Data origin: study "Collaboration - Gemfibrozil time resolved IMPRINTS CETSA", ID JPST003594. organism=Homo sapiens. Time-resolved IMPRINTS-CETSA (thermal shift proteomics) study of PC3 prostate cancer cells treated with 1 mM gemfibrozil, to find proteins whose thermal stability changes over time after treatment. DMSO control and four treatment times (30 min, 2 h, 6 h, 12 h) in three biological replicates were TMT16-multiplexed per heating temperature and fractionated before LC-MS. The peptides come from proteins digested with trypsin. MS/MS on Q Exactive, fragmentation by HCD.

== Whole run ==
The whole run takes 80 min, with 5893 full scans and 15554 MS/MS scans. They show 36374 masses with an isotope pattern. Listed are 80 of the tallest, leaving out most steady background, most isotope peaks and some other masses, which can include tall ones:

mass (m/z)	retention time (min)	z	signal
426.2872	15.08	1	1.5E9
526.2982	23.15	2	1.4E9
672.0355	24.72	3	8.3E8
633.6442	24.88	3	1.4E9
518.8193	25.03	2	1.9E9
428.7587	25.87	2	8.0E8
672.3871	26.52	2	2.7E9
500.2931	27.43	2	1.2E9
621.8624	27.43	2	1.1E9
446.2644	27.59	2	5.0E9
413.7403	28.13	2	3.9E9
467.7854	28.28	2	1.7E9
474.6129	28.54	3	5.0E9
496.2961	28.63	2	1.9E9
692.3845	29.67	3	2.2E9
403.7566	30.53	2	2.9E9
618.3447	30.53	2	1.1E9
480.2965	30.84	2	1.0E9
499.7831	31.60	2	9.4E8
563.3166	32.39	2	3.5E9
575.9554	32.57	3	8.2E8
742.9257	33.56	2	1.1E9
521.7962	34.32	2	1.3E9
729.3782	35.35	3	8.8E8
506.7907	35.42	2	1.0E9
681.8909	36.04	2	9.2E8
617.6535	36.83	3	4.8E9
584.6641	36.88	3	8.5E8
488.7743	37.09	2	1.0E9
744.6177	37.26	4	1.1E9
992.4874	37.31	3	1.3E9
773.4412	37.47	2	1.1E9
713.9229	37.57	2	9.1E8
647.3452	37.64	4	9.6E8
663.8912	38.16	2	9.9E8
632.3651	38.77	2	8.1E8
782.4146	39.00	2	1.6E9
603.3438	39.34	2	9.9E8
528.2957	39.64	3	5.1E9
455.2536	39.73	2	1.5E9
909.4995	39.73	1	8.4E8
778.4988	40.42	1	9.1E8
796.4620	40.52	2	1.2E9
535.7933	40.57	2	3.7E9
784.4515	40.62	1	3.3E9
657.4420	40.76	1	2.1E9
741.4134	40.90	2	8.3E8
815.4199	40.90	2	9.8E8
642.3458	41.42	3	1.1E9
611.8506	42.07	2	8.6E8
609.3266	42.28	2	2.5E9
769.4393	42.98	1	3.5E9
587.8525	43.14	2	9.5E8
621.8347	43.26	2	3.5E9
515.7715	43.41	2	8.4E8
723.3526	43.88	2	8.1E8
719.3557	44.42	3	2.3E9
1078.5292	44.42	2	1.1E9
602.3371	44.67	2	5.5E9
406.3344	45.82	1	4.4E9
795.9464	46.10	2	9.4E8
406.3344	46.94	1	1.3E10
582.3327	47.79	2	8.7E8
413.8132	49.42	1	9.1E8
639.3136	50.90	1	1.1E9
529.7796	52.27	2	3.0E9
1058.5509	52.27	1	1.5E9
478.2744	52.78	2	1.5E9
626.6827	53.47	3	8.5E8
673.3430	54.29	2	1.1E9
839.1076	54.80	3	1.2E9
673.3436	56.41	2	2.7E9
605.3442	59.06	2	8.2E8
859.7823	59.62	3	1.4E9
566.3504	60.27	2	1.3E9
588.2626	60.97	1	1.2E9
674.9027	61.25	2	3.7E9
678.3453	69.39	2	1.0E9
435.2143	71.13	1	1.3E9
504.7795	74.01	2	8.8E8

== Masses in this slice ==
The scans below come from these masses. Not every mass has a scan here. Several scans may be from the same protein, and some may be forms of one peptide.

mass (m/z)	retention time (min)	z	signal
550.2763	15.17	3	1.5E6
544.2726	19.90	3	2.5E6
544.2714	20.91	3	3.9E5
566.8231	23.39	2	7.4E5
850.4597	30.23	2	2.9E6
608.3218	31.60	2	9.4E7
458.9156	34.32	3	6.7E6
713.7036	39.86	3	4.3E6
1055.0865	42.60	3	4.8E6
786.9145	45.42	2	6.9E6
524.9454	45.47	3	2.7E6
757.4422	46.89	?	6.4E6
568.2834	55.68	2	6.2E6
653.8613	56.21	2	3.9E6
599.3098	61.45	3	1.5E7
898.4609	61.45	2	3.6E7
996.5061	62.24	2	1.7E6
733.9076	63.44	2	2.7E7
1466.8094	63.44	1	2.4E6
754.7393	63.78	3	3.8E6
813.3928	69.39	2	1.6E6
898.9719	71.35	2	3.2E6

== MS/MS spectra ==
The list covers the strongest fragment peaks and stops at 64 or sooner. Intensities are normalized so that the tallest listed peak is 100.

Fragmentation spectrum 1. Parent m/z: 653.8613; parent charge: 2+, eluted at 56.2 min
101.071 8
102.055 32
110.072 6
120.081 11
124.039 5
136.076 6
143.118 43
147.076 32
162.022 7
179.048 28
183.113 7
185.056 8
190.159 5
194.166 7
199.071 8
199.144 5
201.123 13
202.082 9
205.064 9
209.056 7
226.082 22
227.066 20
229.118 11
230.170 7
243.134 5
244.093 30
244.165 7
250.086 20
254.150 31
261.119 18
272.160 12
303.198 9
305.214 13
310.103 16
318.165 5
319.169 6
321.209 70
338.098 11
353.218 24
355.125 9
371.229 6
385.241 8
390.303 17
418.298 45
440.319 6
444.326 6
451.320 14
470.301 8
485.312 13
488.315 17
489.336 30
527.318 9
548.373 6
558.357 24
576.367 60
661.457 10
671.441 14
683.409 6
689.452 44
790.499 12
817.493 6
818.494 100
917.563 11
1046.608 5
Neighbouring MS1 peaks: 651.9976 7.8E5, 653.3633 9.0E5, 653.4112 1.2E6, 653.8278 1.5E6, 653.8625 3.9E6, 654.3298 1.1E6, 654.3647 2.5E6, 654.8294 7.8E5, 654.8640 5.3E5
Top candidate: [TMTpro]-IASLEVENQ
Confidence in the match: confident, 99%
Fragment matches: immonium Q (101.07) | immonium E (102.06) | y1 (147.08) | int(SL-H2O) (183.11) | int(SL) (201.12) | int(EV) (229.12) | int(LE) (243.13) | y2-NH3 (244.09) | int(ASL-H2O) (254.15) | y2 (261.12) | int(ASL) (272.16) | intact tag (305.21) | a1 (390.30) | b1 (418.30) | b2 (489.34) | a3 (548.37) | b3-H2O (558.36) | b3 (576.37) | a4 (661.46) | b4-H2O (671.44) | b4 (689.45) | a5 (790.50) | b5 (818.49) | b6 (917.56) | b7 (1046.61)

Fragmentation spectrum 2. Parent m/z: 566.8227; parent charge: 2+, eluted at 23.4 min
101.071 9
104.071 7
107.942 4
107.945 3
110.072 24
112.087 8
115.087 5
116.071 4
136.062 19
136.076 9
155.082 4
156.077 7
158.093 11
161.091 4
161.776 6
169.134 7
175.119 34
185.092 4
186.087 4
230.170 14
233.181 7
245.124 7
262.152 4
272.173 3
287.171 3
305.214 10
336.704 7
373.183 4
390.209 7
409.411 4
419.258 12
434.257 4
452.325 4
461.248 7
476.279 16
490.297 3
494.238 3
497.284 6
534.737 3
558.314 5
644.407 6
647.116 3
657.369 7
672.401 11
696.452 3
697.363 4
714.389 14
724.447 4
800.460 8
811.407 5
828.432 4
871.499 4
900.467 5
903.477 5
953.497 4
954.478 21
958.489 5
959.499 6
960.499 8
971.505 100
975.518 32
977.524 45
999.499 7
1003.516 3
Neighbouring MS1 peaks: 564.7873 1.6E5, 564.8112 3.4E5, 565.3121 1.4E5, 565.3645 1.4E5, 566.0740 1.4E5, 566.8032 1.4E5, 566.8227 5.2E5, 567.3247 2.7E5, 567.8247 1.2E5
Top candidate: [TMTpro]-NGPVAGASR
Confidence in the match: confident, 99%
Fragment matches: immonium R-NH3 (112.09) | y1-NH3 (158.09) | y1 (175.12) | y2-NH3 (245.12) | y2 (262.15) | intact tag (305.21) | y4-NH3 (373.18) | y4 (390.21) | b1 (419.26) | y5 (461.25) | b2 (476.28) | precursor-NH3++ (558.31) | a4 (644.41) | y7 (657.37) | b4 (672.40) | y8-NH3 (697.36) | y8 (714.39) | b6 (800.46) | b7 (871.50)

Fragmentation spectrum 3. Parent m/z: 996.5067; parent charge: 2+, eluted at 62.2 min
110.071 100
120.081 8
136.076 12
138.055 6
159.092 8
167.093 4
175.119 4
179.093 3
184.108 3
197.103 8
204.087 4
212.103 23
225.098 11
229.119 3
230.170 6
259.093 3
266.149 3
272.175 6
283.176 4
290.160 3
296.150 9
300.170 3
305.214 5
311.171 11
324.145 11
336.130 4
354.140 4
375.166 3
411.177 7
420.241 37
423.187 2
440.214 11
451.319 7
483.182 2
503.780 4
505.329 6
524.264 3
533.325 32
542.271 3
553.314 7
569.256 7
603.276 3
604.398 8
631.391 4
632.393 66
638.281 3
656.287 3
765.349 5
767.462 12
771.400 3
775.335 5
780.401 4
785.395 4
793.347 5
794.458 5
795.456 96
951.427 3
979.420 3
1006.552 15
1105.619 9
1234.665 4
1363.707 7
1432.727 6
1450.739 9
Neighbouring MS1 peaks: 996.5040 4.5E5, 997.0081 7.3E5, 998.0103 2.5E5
Top candidate: [TMTpro]-DIVYPNVEESHWLS
Confidence in the match: confident, 99%
Fragment matches: immonium H (110.07) | immonium Y (136.08) | immonium W (159.09) | int(PN-CO) (184.11) | int(SH-CO) (197.10) | int(PN) (212.10) | int(SH) (225.10) | int(VE) (229.12) | int(EE) (259.09) | int(WL-CO) (272.18) | int(HW-CO) (296.15) | int(WL) (300.17) | intact tag (305.21) | int(PNV) (311.17) | int(HW) (324.15) | int(ESH-H2O) (336.13) | int(ESH) (354.14) | int(YPN) (375.17) | int(SHW) (411.18) | b1 (420.24) | int(PNVE) (440.21) | int(EESH) (483.18) | a2 (505.33) | y4-H2O (524.26) | b2 (533.33) | y4 (542.27) | int(PNVEE) (569.26) | a3 (604.40) | b3 (632.39) | int(PNVEES) (656.29) | a4 (767.46) | b11-H2O++ (785.40) | b4 (795.46) | b6 (1006.55) | b7 (1105.62) | b8 (1234.67) | b9 (1363.71) | b10-H2O (1432.73) | b10 (1450.74)

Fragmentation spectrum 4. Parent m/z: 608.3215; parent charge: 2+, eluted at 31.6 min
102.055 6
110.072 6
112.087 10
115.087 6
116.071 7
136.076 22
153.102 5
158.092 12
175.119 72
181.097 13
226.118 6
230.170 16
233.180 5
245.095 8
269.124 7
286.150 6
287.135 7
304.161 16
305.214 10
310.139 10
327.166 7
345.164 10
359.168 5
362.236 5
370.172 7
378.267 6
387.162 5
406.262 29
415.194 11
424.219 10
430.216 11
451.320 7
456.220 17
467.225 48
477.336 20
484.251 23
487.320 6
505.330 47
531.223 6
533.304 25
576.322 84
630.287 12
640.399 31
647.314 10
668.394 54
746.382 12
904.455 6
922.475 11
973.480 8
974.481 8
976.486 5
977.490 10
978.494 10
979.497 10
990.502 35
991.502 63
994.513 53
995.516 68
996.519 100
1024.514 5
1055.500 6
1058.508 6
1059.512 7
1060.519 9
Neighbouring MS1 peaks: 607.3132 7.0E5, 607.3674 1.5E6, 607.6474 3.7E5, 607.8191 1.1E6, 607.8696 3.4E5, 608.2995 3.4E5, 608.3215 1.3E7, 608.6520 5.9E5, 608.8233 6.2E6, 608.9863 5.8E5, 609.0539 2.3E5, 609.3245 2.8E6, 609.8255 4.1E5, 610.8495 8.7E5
Top candidate: [TMTpro]-TVYPM[Oxidation]ER
Confidence in the match: tentative, 50%
Fragment matches: immonium E (102.06) | immonium R-NH3 (112.09) | immonium Y (136.08) | y1-NH3 (158.09) | y1 (175.12) | y2-H2O (286.15) | y2-NH3 (287.14) | y2 (304.16) | intact tag (305.21) | a1 (378.27) | b1 (406.26) | a2 (477.34) | y4-CH4SO (484.25) | b2-H2O (487.32) | b2 (505.33) | y4-NH3 (531.22) | precursor-CH4SO++ (576.32) | a3 (640.40) | y5-CH4SO (647.31) | b3 (668.39) | y6-CH4SO (746.38)

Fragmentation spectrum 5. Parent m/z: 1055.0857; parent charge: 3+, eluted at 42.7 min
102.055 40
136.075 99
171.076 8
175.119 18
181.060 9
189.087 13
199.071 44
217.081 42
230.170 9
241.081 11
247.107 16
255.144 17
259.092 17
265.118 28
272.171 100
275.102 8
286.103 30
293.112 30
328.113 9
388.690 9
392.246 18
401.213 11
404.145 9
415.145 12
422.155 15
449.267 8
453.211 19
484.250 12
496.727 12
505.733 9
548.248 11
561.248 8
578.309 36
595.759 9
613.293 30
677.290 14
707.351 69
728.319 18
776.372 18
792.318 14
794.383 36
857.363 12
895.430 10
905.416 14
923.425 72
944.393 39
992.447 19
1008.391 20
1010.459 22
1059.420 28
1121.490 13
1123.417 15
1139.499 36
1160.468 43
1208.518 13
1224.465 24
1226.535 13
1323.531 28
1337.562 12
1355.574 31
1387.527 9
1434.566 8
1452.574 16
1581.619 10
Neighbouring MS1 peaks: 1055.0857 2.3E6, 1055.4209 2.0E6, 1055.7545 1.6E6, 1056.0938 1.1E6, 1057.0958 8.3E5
Top candidate: [TMTpro]-SGEESESESEYEEYTDSEDEM[Oxidation]EPR
Confidence in the match: confident, 99%
Fragment matches: immonium E (102.06) | immonium Y (136.08) | y1 (175.12) | int(ES-CO) (189.09) | int(ES-H2O) (199.07) | int(ES) (217.08) | int(EE-H2O) (241.08) | int(YT-H2O) (247.11) | y2-NH3 (255.14) | int(EE) (259.09) | int(YT) (265.12) | y2 (272.17) | int(EY-H2O) (275.10) | int(EY) (293.11) | b1 (392.25) | y3 (401.21) | int(EYE-H2O) (404.15) | int(EYE) (422.16) | b2 (449.27) | y4-CH4SO (484.25) | y4 (548.25) | b3 (578.31) | y5-CH4SO (613.29) | y5 (677.29) | b4 (707.35) | y6-CH4SO (728.32) | b5-H2O (776.37) | y6 (792.32) | b5 (794.38) | y7-CH4SO (857.36) | a6 (895.43) | b6-H2O (905.42) | b6 (923.43) | y8-CH4SO (944.39) | b7-H2O (992.45) | y8 (1008.39) | b7 (1010.46) | y9-CH4SO (1059.42) | b8-H2O (1121.49) | y9 (1123.42) | b8 (1139.50) | y10-CH4SO (1160.47) | b9-H2O (1208.52) | y10 (1224.47) | b9 (1226.54) | y11-CH4SO (1323.53) | b10-H2O (1337.56) | b10 (1355.57) | y11 (1387.53) | y12-CH4SO (1452.57) | y13-CH4SO (1581.62)

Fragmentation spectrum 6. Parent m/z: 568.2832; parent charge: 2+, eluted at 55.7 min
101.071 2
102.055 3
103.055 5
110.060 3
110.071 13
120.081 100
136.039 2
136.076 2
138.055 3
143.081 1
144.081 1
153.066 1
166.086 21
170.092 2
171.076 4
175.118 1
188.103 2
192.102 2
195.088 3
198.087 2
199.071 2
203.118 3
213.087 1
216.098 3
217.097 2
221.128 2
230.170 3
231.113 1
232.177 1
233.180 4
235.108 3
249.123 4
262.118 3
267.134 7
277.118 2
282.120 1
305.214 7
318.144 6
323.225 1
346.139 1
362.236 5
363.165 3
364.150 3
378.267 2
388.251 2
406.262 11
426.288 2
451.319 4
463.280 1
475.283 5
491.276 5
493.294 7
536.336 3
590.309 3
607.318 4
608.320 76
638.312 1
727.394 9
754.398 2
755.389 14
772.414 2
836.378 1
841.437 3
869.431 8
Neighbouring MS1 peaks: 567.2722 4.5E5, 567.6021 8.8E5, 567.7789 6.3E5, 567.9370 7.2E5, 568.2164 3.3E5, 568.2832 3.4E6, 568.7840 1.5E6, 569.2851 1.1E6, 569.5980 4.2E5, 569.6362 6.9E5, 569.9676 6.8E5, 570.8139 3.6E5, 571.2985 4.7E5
Top candidate: [TMTpro]-TSDFNTF
Confidence in the match: confident, 99%
Fragment matches: immonium F (120.08) | y1 (166.09) | int(NT-CO) (188.10) | int(NT-H2O) (198.09) | int(NT) (216.10) | y2-H2O (249.12) | int(FN) (262.12) | y2 (267.13) | intact tag (305.21) | y3-H2O (363.17) | y3-NH3 (364.15) | a1 (378.27) | b1 (406.26) | b2-H2O (475.28) | b2 (493.29) | b3-H2O (590.31) | b3 (608.32) | a4 (727.39) | b4 (755.39) | a5 (841.44) | b5 (869.43)

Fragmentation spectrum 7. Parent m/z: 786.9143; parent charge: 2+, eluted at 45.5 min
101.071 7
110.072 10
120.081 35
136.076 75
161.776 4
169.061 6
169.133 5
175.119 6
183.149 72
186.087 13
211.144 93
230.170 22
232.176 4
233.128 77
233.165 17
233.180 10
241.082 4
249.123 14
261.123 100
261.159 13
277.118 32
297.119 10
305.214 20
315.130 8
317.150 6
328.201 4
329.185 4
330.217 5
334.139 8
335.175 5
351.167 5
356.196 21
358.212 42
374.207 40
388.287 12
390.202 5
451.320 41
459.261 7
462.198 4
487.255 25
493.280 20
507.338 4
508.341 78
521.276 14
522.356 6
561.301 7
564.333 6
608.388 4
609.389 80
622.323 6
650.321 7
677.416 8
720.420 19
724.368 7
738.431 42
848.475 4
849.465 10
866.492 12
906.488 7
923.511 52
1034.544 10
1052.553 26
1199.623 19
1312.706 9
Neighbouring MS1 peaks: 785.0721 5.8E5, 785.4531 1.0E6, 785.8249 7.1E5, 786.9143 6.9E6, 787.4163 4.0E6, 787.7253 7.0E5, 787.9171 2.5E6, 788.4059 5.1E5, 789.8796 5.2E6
Top candidate: YPLFEGQETGK[TMTpro]
Confidence in the match: confident, 99%
Fragment matches: immonium Q (101.07) | immonium F (120.08) | immonium Y (136.08) | int(PL-CO) (183.15) | int(GQ) (186.09) | int(PL) (211.14) | a2 (233.13) | int(LF-CO) (233.17) | int(FE-CO) (249.12) | b2 (261.12) | int(LF) (261.16) | int(FE) (277.12) | int(EGQ-H2O) (297.12) | intact tag (305.21) | int(EGQ) (315.13) | int(FEG) (334.14) | b3-H2O (356.20) | int(PLF) (358.21) | b3 (374.21) | int(LFE) (390.20) | y1 (451.32) | int(FEGQ) (462.20) | int(PLFE) (487.26) | a4 (493.28) | y2 (508.34) | b4 (521.28) | y3 (609.39) | a5 (622.32) | b5 (650.32) | y4-H2O (720.42) | y4 (738.43) | y5-H2O (848.48) | y5-NH3 (849.47) | y5 (866.49) | y6-NH3 (906.49) | y6 (923.51) | y7-H2O (1034.54) | y7 (1052.55) | y8 (1199.62) | y9 (1312.71)

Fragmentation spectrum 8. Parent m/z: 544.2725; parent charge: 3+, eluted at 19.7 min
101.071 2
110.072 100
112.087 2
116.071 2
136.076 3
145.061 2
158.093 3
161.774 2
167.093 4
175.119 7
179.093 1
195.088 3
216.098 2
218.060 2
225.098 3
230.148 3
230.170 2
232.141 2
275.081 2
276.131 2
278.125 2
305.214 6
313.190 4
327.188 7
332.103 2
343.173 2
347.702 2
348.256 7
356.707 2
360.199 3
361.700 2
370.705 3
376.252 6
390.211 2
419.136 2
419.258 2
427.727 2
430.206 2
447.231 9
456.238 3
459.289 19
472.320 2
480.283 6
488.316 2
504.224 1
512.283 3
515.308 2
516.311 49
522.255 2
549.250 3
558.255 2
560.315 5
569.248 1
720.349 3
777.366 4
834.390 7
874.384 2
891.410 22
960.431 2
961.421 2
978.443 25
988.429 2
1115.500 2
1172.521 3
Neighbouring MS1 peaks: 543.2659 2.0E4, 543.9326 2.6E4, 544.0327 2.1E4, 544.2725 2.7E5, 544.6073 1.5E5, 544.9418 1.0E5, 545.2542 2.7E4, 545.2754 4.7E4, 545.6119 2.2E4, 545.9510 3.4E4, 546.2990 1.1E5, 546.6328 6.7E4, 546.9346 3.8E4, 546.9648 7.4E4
Top candidate: [TMTpro]-AT[Dehydrated]GHSGGGC[Carbamidomethyl]ISQGR
Confidence in the match: fairly confident, 90%
Fragment matches: immonium Q (101.07) | immonium H (110.07) | immonium R-NH3 (112.09) | int(SG) (145.06) | y1-NH3 (158.09) | int(GH-CO) (167.09) | y1 (175.12) | int(GH) (195.09) | int(SQ) (216.10) | int(GC[Carbamidomethyl]) (218.06) | int(HS) (225.10) | y2 (232.14) | int(GGC[Carbamidomethyl]) (275.08) | int(T[Dehydrated]GH) (278.13) | intact tag (305.21) | b4++ (327.19) | int(GGGC[Carbamidomethyl]) (332.10) | y3-NH3 (343.17) | a1 (348.26) | y3 (360.20) | b5-H2O++ (361.70) | b5++ (370.71) | b1 (376.25) | b6-H2O++ (390.21) | b7++ (427.73) | y4-NH3 (430.21) | y4 (447.23) | b8++ (456.24) | b2 (459.29) | a3 (488.32) | b3 (516.31) | y11-H2O++ (549.25) | y11++ (558.26) | y5 (560.32) | y6 (720.35) | y7 (777.37) | y8 (834.39) | y9-NH3 (874.38) | y9 (891.41) | y10-H2O (960.43) | y10-NH3 (961.42) | y10 (978.44) | y11 (1115.50) | y12 (1172.52)

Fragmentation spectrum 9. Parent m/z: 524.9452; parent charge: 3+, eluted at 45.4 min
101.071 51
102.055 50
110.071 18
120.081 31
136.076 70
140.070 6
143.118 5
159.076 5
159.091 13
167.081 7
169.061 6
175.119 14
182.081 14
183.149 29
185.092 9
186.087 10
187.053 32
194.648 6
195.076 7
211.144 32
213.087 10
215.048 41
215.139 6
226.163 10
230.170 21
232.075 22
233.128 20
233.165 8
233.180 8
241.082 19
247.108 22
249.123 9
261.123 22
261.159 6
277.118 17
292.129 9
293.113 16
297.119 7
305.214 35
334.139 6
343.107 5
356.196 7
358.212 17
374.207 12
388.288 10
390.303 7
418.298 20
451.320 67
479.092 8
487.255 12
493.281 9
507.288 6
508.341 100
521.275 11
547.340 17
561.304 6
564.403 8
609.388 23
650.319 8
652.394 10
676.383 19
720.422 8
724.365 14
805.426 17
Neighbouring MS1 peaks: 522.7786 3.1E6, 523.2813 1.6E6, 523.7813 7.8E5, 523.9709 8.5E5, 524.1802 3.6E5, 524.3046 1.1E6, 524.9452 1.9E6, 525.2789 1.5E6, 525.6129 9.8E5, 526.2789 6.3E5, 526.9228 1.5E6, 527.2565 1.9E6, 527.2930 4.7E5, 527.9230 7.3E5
The same neutral mass as scan 7, in a different charge state and at about the same time. Shared peaks include scan 7's b2, b3, b4, b5, y1, y2 and y3.
Top candidate: YPLFEGQETGK[TMTpro]
Confidence in the match: confident, 99%
Fragment matches: immonium Q (101.07) | immonium E (102.06) | immonium F (120.08) | immonium Y (136.08) | y1++ (226.16) | a2 (233.13) | b2 (261.12) | intact tag (305.21) | int(FEG) (334.14) | b3-H2O (356.20) | int(PLF) (358.21) | b3 (374.21) | y1 (451.32) | int(PLFE) (487.26) | a4 (493.28) | y2 (508.34) | b4 (521.28) | y3 (609.39) | b5 (650.32) | y4-H2O (720.42)

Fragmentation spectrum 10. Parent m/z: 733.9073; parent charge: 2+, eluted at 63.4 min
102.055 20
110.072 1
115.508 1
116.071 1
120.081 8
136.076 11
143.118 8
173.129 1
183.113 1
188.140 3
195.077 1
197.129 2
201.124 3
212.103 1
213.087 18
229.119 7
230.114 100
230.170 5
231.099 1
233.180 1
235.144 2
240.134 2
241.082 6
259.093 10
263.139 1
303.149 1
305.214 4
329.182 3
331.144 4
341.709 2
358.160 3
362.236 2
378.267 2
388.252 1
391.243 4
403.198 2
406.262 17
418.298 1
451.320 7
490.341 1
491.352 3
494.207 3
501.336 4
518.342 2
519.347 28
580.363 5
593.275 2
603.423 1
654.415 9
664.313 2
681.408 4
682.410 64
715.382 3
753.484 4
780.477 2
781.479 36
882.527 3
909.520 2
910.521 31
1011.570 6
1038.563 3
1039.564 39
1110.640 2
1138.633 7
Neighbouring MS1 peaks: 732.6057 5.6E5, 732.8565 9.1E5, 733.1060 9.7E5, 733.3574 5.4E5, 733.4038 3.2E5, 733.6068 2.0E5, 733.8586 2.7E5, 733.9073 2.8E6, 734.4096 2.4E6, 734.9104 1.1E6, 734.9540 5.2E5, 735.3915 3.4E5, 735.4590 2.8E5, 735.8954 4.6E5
Top candidate: [TMTpro]-TLYVEEVVPN
Confidence in the match: confident, 99%
Fragment matches: immonium E (102.06) | immonium Y (136.08) | int(VP) (197.13) | int(VE-CO) (201.12) | y2-H2O (212.10) | y2-NH3 (213.09) | int(VE) (229.12) | y2 (230.11) | int(EE-CO) (231.10) | int(YV-CO) (235.14) | int(EE-H2O) (241.08) | int(EE) (259.09) | int(YV) (263.14) | intact tag (305.21) | y3 (329.18) | int(VEE) (358.16) | a1 (378.27) | b1 (406.26) | a2 (491.35) | b2-H2O (501.34) | b2 (519.35) | a3 (654.42) | b3 (682.41) | a4 (753.48) | b4 (781.48) | a5 (882.53) | b5 (910.52) | a6 (1011.57) | b6 (1039.56) | a7 (1110.64) | b7 (1138.63)

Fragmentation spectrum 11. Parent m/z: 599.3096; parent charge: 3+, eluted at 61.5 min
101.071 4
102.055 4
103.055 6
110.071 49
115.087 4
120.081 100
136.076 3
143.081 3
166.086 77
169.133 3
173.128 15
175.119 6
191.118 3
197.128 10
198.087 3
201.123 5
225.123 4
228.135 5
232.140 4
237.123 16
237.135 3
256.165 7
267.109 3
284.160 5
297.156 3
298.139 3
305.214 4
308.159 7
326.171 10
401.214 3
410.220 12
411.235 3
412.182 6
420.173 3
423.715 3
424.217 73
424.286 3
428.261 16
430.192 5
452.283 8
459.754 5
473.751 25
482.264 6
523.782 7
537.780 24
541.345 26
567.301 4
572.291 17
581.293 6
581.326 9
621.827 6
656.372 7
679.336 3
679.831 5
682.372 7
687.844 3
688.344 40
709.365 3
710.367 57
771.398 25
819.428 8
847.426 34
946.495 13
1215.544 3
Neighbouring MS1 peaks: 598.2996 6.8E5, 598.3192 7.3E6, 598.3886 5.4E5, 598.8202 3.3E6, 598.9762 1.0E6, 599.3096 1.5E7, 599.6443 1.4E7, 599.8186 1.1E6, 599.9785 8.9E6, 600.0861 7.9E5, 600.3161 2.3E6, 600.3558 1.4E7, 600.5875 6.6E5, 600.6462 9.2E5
Top candidate: [TMTpro]-FEEHVQSVDIAAF
Confidence in the match: confident, 99%
Fragment matches: immonium Q (101.07) | immonium E (102.06) | immonium H (110.07) | int(AA-CO) (115.09) | immonium F (120.08) | int(AA) (143.08) | y1 (166.09) | int(VQ) (228.14) | y2 (237.12) | int(HV) (237.14) | int(IAA) (256.17) | int(EH) (267.11) | intact tag (305.21) | y3 (308.16) | b4++ (424.22) | a1 (424.29) | int(QSVD) (430.19) | b1 (452.28) | b5++ (473.75) | b6++ (537.78) | b7-H2O++ (572.29) | b7++ (581.29) | b2 (581.33) | b8-H2O++ (621.83) | b9-H2O++ (679.34) | b9-NH3++ (679.83) | a3 (682.37) | b9++ (688.34) | b3 (710.37) | b11-H2O++ (771.40) | a4 (819.43) | b4 (847.43) | b5 (946.50)

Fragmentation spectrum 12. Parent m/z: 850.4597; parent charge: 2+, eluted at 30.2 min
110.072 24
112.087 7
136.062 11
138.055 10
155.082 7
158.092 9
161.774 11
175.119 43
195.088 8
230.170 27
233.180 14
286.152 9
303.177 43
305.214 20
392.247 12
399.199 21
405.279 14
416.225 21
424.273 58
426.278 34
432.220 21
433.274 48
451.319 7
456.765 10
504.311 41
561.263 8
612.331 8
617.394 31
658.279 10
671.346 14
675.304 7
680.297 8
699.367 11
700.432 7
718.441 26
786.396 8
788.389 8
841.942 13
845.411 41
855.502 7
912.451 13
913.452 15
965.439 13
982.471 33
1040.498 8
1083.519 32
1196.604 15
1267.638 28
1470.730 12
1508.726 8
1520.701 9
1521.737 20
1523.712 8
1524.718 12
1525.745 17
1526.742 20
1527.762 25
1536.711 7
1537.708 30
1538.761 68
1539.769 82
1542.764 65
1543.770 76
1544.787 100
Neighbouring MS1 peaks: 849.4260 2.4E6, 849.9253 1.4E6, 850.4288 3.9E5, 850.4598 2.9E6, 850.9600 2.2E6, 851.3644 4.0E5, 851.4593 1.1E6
Top candidate: [TMTpro]-QALTHGLNEEQR
Confidence in the match: confident, 99%
Fragment matches: immonium H (110.07) | immonium R-NH3 (112.09) | y1-NH3 (158.09) | y1 (175.12) | y2-NH3 (286.15) | y2 (303.18) | intact tag (305.21) | a1 (405.28) | y3 (432.22) | b1 (433.27) | b6++ (456.77) | b2 (504.31) | y4 (561.26) | b3 (617.39) | y5-NH3 (658.28) | y5 (675.30) | b10++ (699.37) | b4-H2O (700.43) | b4 (718.44) | y6 (788.39) | precursor-NH3++ (841.94) | y7 (845.41) | b5 (855.50) | y8-NH3 (965.44) | y8 (982.47) | y9 (1083.52) | y10 (1196.60) | y11 (1267.64)

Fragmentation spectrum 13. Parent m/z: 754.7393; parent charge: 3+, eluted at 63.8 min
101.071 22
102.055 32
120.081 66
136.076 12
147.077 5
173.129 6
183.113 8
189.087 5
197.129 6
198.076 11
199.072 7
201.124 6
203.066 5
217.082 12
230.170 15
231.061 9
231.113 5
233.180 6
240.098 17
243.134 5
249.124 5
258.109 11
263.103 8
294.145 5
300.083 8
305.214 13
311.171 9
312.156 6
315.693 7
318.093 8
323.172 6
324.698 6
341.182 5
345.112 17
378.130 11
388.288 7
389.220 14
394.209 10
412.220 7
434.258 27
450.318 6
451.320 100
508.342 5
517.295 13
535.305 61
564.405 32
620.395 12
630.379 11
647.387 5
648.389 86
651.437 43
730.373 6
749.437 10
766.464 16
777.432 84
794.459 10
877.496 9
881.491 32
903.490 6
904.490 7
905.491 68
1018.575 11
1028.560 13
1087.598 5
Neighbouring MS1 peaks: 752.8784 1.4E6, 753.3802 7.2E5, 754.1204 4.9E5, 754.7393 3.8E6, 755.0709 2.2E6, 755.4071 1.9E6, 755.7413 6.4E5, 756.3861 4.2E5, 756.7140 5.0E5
Top candidate: [TMTpro]-ETLEQLSEFN[Deamidated]DSLK[TMTpro]
Confidence in the match: confident, 99%
Fragment matches: immonium Q (101.07) | immonium E (102.06) | immonium F (120.08) | int(LS-CO) (173.13) | int(LS-H2O) (183.11) | int(SE-CO) (189.09) | int(SE-H2O) (199.07) | int(LS) (201.12) | int(DS) (203.07) | int(SE) (217.08) | int(N[Deamidated]D) (231.06) | int(EQ-H2O) (240.10) | int(LE) (243.13) | int(EQ) (258.11) | int(FN[Deamidated]) (263.10) | int(N[Deamidated]DS-H2O) (300.08) | intact tag (305.21) | int(N[Deamidated]DS) (318.09) | int(FN[Deamidated]D) (378.13) | b1 (434.26) | y1 (451.32) | b2-H2O (517.30) | b2 (535.31) | y2 (564.41) | a3 (620.40) | b3-H2O (630.38) | b3 (648.39) | y3 (651.44) | y4-NH3 (749.44) | y4 (766.46) | b4 (777.43) | a5 (877.50) | y5 (881.49) | b5 (905.49) | b6 (1018.58) | y6 (1028.56) | b7-H2O (1087.60)

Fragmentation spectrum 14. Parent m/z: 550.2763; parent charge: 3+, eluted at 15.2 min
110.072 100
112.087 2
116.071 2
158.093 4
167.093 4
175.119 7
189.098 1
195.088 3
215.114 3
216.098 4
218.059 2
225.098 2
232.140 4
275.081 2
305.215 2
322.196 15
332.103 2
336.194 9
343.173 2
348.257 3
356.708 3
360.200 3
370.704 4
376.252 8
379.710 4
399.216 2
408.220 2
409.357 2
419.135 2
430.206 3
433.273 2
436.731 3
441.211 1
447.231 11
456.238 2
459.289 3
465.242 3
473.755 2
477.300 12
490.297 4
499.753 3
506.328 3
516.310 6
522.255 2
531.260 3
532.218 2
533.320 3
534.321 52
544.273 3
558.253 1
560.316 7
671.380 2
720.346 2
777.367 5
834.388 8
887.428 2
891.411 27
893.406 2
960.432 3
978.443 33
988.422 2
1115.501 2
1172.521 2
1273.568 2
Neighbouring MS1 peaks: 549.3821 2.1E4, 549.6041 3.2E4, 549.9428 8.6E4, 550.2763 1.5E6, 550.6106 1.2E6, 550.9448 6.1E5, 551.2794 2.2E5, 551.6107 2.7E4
Compared with scan 8, the neutral mass is about 18.01 Da heavier. Shared peaks include scan 8's y6, y7, y8, y9, y10, y11, y11++ and y12. Moved by the same mass, divided by the ion's charge: that scan's b2 to 477.30, b3 to 534.32, b4++ to 336.19, b5++ to 379.71, b7++ to 436.73.
Top candidate: [TMTpro]-ATGHSGGGC[Carbamidomethyl]ISQGR
Confidence in the match: confident, 99%
Fragment matches: immonium H (110.07) | immonium R-NH3 (112.09) | y1-NH3 (158.09) | int(GH-CO) (167.09) | y1 (175.12) | int(GH) (195.09) | y2-NH3 (215.11) | int(SQ) (216.10) | int(GC[Carbamidomethyl]) (218.06) | int(HS) (225.10) | y2 (232.14) | int(GGC[Carbamidomethyl]) (275.08) | intact tag (305.22) | int(GGGC[Carbamidomethyl]) (332.10) | b4++ (336.19) | y3-NH3 (343.17) | a1 (348.26) | y3 (360.20) | b5-H2O++ (370.70) | b1 (376.25) | b5++ (379.71) | b6-H2O++ (399.22) | b6++ (408.22) | y4-NH3 (430.21) | b7++ (436.73) | y4 (447.23) | b8-H2O++ (456.24) | b2-H2O (459.29) | b8++ (465.24) | b2 (477.30) | a3 (506.33) | b3-H2O (516.31) | b3 (534.32) | precursor-H2O+++ (544.27) | y11++ (558.25) | y5 (560.32) | b4 (671.38) | y6 (720.35) | y7 (777.37) | y8 (834.39) | y9 (891.41) | y10-H2O (960.43) | y10 (978.44) | y11 (1115.50) | y12 (1172.52) | y13 (1273.57)

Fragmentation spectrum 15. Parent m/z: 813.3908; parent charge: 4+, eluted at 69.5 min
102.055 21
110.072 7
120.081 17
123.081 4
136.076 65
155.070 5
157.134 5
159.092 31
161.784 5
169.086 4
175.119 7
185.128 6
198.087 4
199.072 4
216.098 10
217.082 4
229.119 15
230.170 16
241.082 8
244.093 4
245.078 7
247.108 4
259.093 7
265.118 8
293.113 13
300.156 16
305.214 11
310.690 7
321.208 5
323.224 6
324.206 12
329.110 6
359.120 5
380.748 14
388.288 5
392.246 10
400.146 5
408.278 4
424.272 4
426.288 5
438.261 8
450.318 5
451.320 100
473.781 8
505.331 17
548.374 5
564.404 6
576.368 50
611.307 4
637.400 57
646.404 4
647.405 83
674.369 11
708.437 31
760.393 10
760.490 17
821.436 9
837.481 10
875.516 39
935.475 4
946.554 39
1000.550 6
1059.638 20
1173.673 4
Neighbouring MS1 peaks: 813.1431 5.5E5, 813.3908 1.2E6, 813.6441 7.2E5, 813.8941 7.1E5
Top candidate: [TMTpro]-SLAALDALNTDDEN[Deamidated]DEEEYEAWK[TMTpro]
Confidence in the match: tentative, 55%
Also possible: [TMTpro]-SLAALDALN[Deamidated]TDDENDEEEYEAWK[TMTpro], doubtful, 30%
Fragment matches, taking the likeliest candidate: immonium E (102.06) | immonium Y (136.08) | int(LA-CO) (157.13) | immonium W (159.09) | int(LA) (185.13) | int(NT-H2O) (198.09) | int(TD-H2O) (199.07) | int(NT) (216.10) | int(TD) (217.08) | int(LD) (229.12) | int(EE-H2O) (241.08) | int(DE) (245.08) | int(EE) (259.09) | int(EY-CO) (265.12) | int(EY) (293.11) | int(ALD) (300.16) | intact tag (305.21) | y2-NH3++ (310.69) | b1 (392.25) | y1 (451.32) | b2 (505.33) | a3 (548.37) | b3 (576.37) | y2 (637.40) | b4 (647.41) | y3 (708.44) | b5 (760.49) | y4 (837.48) | b6 (875.52) | b7 (946.55) | y5 (1000.55) | b8 (1059.64) | b9 (1173.67)

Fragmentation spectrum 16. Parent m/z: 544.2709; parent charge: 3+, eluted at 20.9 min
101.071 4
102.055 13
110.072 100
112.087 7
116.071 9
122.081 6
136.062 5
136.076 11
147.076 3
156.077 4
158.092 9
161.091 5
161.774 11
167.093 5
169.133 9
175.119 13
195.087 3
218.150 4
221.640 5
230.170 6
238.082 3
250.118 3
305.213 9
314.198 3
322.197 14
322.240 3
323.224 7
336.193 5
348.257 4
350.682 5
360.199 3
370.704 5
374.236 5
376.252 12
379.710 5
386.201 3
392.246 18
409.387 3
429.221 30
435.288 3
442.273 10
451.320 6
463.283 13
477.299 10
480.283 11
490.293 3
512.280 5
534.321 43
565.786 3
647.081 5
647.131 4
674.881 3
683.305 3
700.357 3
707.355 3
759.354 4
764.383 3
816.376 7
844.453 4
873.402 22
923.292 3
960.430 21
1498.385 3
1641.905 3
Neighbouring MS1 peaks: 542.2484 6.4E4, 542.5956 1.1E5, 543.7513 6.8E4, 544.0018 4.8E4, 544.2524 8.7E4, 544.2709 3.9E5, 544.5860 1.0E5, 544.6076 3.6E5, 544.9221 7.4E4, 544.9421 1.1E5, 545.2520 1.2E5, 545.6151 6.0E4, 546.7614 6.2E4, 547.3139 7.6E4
The same precursor as scan 8. A modification may sit on another residue here, which would move the fragments between the two sites. Shared peaks include scan 8's b1, y1 and y3.
Top candidate: [TMTpro]-ATGHSGGGC[Carbamidomethyl]IS[Dehydrated]QGR
Confidence in the match: fairly confident, 90%
Fragment matches: immonium Q (101.07) | immonium H (110.07) | immonium R-NH3 (112.09) | y1-NH3 (158.09) | int(GH-CO) (167.09) | y1 (175.12) | int(GH) (195.09) | intact tag (305.21) | b4++ (336.19) | a1 (348.26) | y3 (360.20) | b5-H2O++ (370.70) | b1 (376.25) | b5++ (379.71) | y4 (429.22) | b2 (477.30) | b3 (534.32) | y7 (759.35) | y8 (816.38) | y9 (873.40) | y10 (960.43)

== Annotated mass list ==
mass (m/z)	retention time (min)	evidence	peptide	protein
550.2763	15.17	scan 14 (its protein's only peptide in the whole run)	[TMTpro]-ATGHSGGGC[Carbamidomethyl]ISQGR	FN3KRP (rests on one peptide)
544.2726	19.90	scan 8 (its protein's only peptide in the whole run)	[TMTpro]-AT[Dehydrated]GHSGGGC[Carbamidomethyl]ISQGR	FN3KRP (rests on one peptide)
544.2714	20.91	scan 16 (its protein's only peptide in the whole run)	[TMTpro]-ATGHSGGGC[Carbamidomethyl]IS[Dehydrated]QGR	FN3KRP (rests on one peptide)
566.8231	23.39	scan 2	[TMTpro]-NGPVAGASR	EEF1D
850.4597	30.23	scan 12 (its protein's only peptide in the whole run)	[TMTpro]-QALTHGLNEEQR	IPO7 (rests on one peptide)
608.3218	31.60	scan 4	[TMTpro]-TVYPM[Oxidation]ER (uncertain)	LIMA1 (or a close relative), if the peptide is right
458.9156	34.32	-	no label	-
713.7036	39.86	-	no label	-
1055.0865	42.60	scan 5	[TMTpro]-SGEESESESEYEEYTDSEDEM[Oxidation]EPR	MFAP1
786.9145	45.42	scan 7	YPLFEGQETGK[TMTpro]	GARS1
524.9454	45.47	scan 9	YPLFEGQETGK[TMTpro]	GARS1
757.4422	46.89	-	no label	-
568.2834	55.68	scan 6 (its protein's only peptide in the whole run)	[TMTpro]-TSDFNTF	CHORDC1 (rests on one peptide)
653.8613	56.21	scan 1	[TMTpro]-IASLEVENQ	EEF1D
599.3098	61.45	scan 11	[TMTpro]-FEEHVQSVDIAAF	EEF1D
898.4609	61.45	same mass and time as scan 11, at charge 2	[TMTpro]-FEEHVQSVDIAAF	EEF1D
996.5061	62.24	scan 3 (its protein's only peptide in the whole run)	[TMTpro]-DIVYPNVEESHWLS	MTM1 (rests on one peptide)
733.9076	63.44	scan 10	[TMTpro]-TLYVEEVVPN	GARS1
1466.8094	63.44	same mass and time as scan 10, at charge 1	[TMTpro]-TLYVEEVVPN	GARS1
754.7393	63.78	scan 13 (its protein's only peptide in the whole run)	[TMTpro]-ETLEQLSEFN[Deamidated]DSLK[TMTpro]	LZIC (rests on one peptide)
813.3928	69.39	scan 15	[TMTpro]-SLAALDALNTDDEN[Deamidated]DEEEYEAWK[TMTpro] (uncertain)	MFAP1
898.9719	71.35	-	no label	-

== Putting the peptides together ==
- Scans 1, 2 and 11: 3 peptides of Elongation factor 1-delta (EEF1D, P29692). These scans cover residues 30-38, 84-92 and 266-278 of its 281 residues.
- Scans 5 and 15: 2 peptides of Microfibrillar-associated protein 1 (MFAP1, P55081). These scans cover residues 175-198 and 258-280 of its 439 residues.
- Scans 7, 9 and 10: 2 peptides of Glycine--tRNA ligase (GARS1, P41250). These scans cover residues 564-573 and 723-733 of its 739 residues.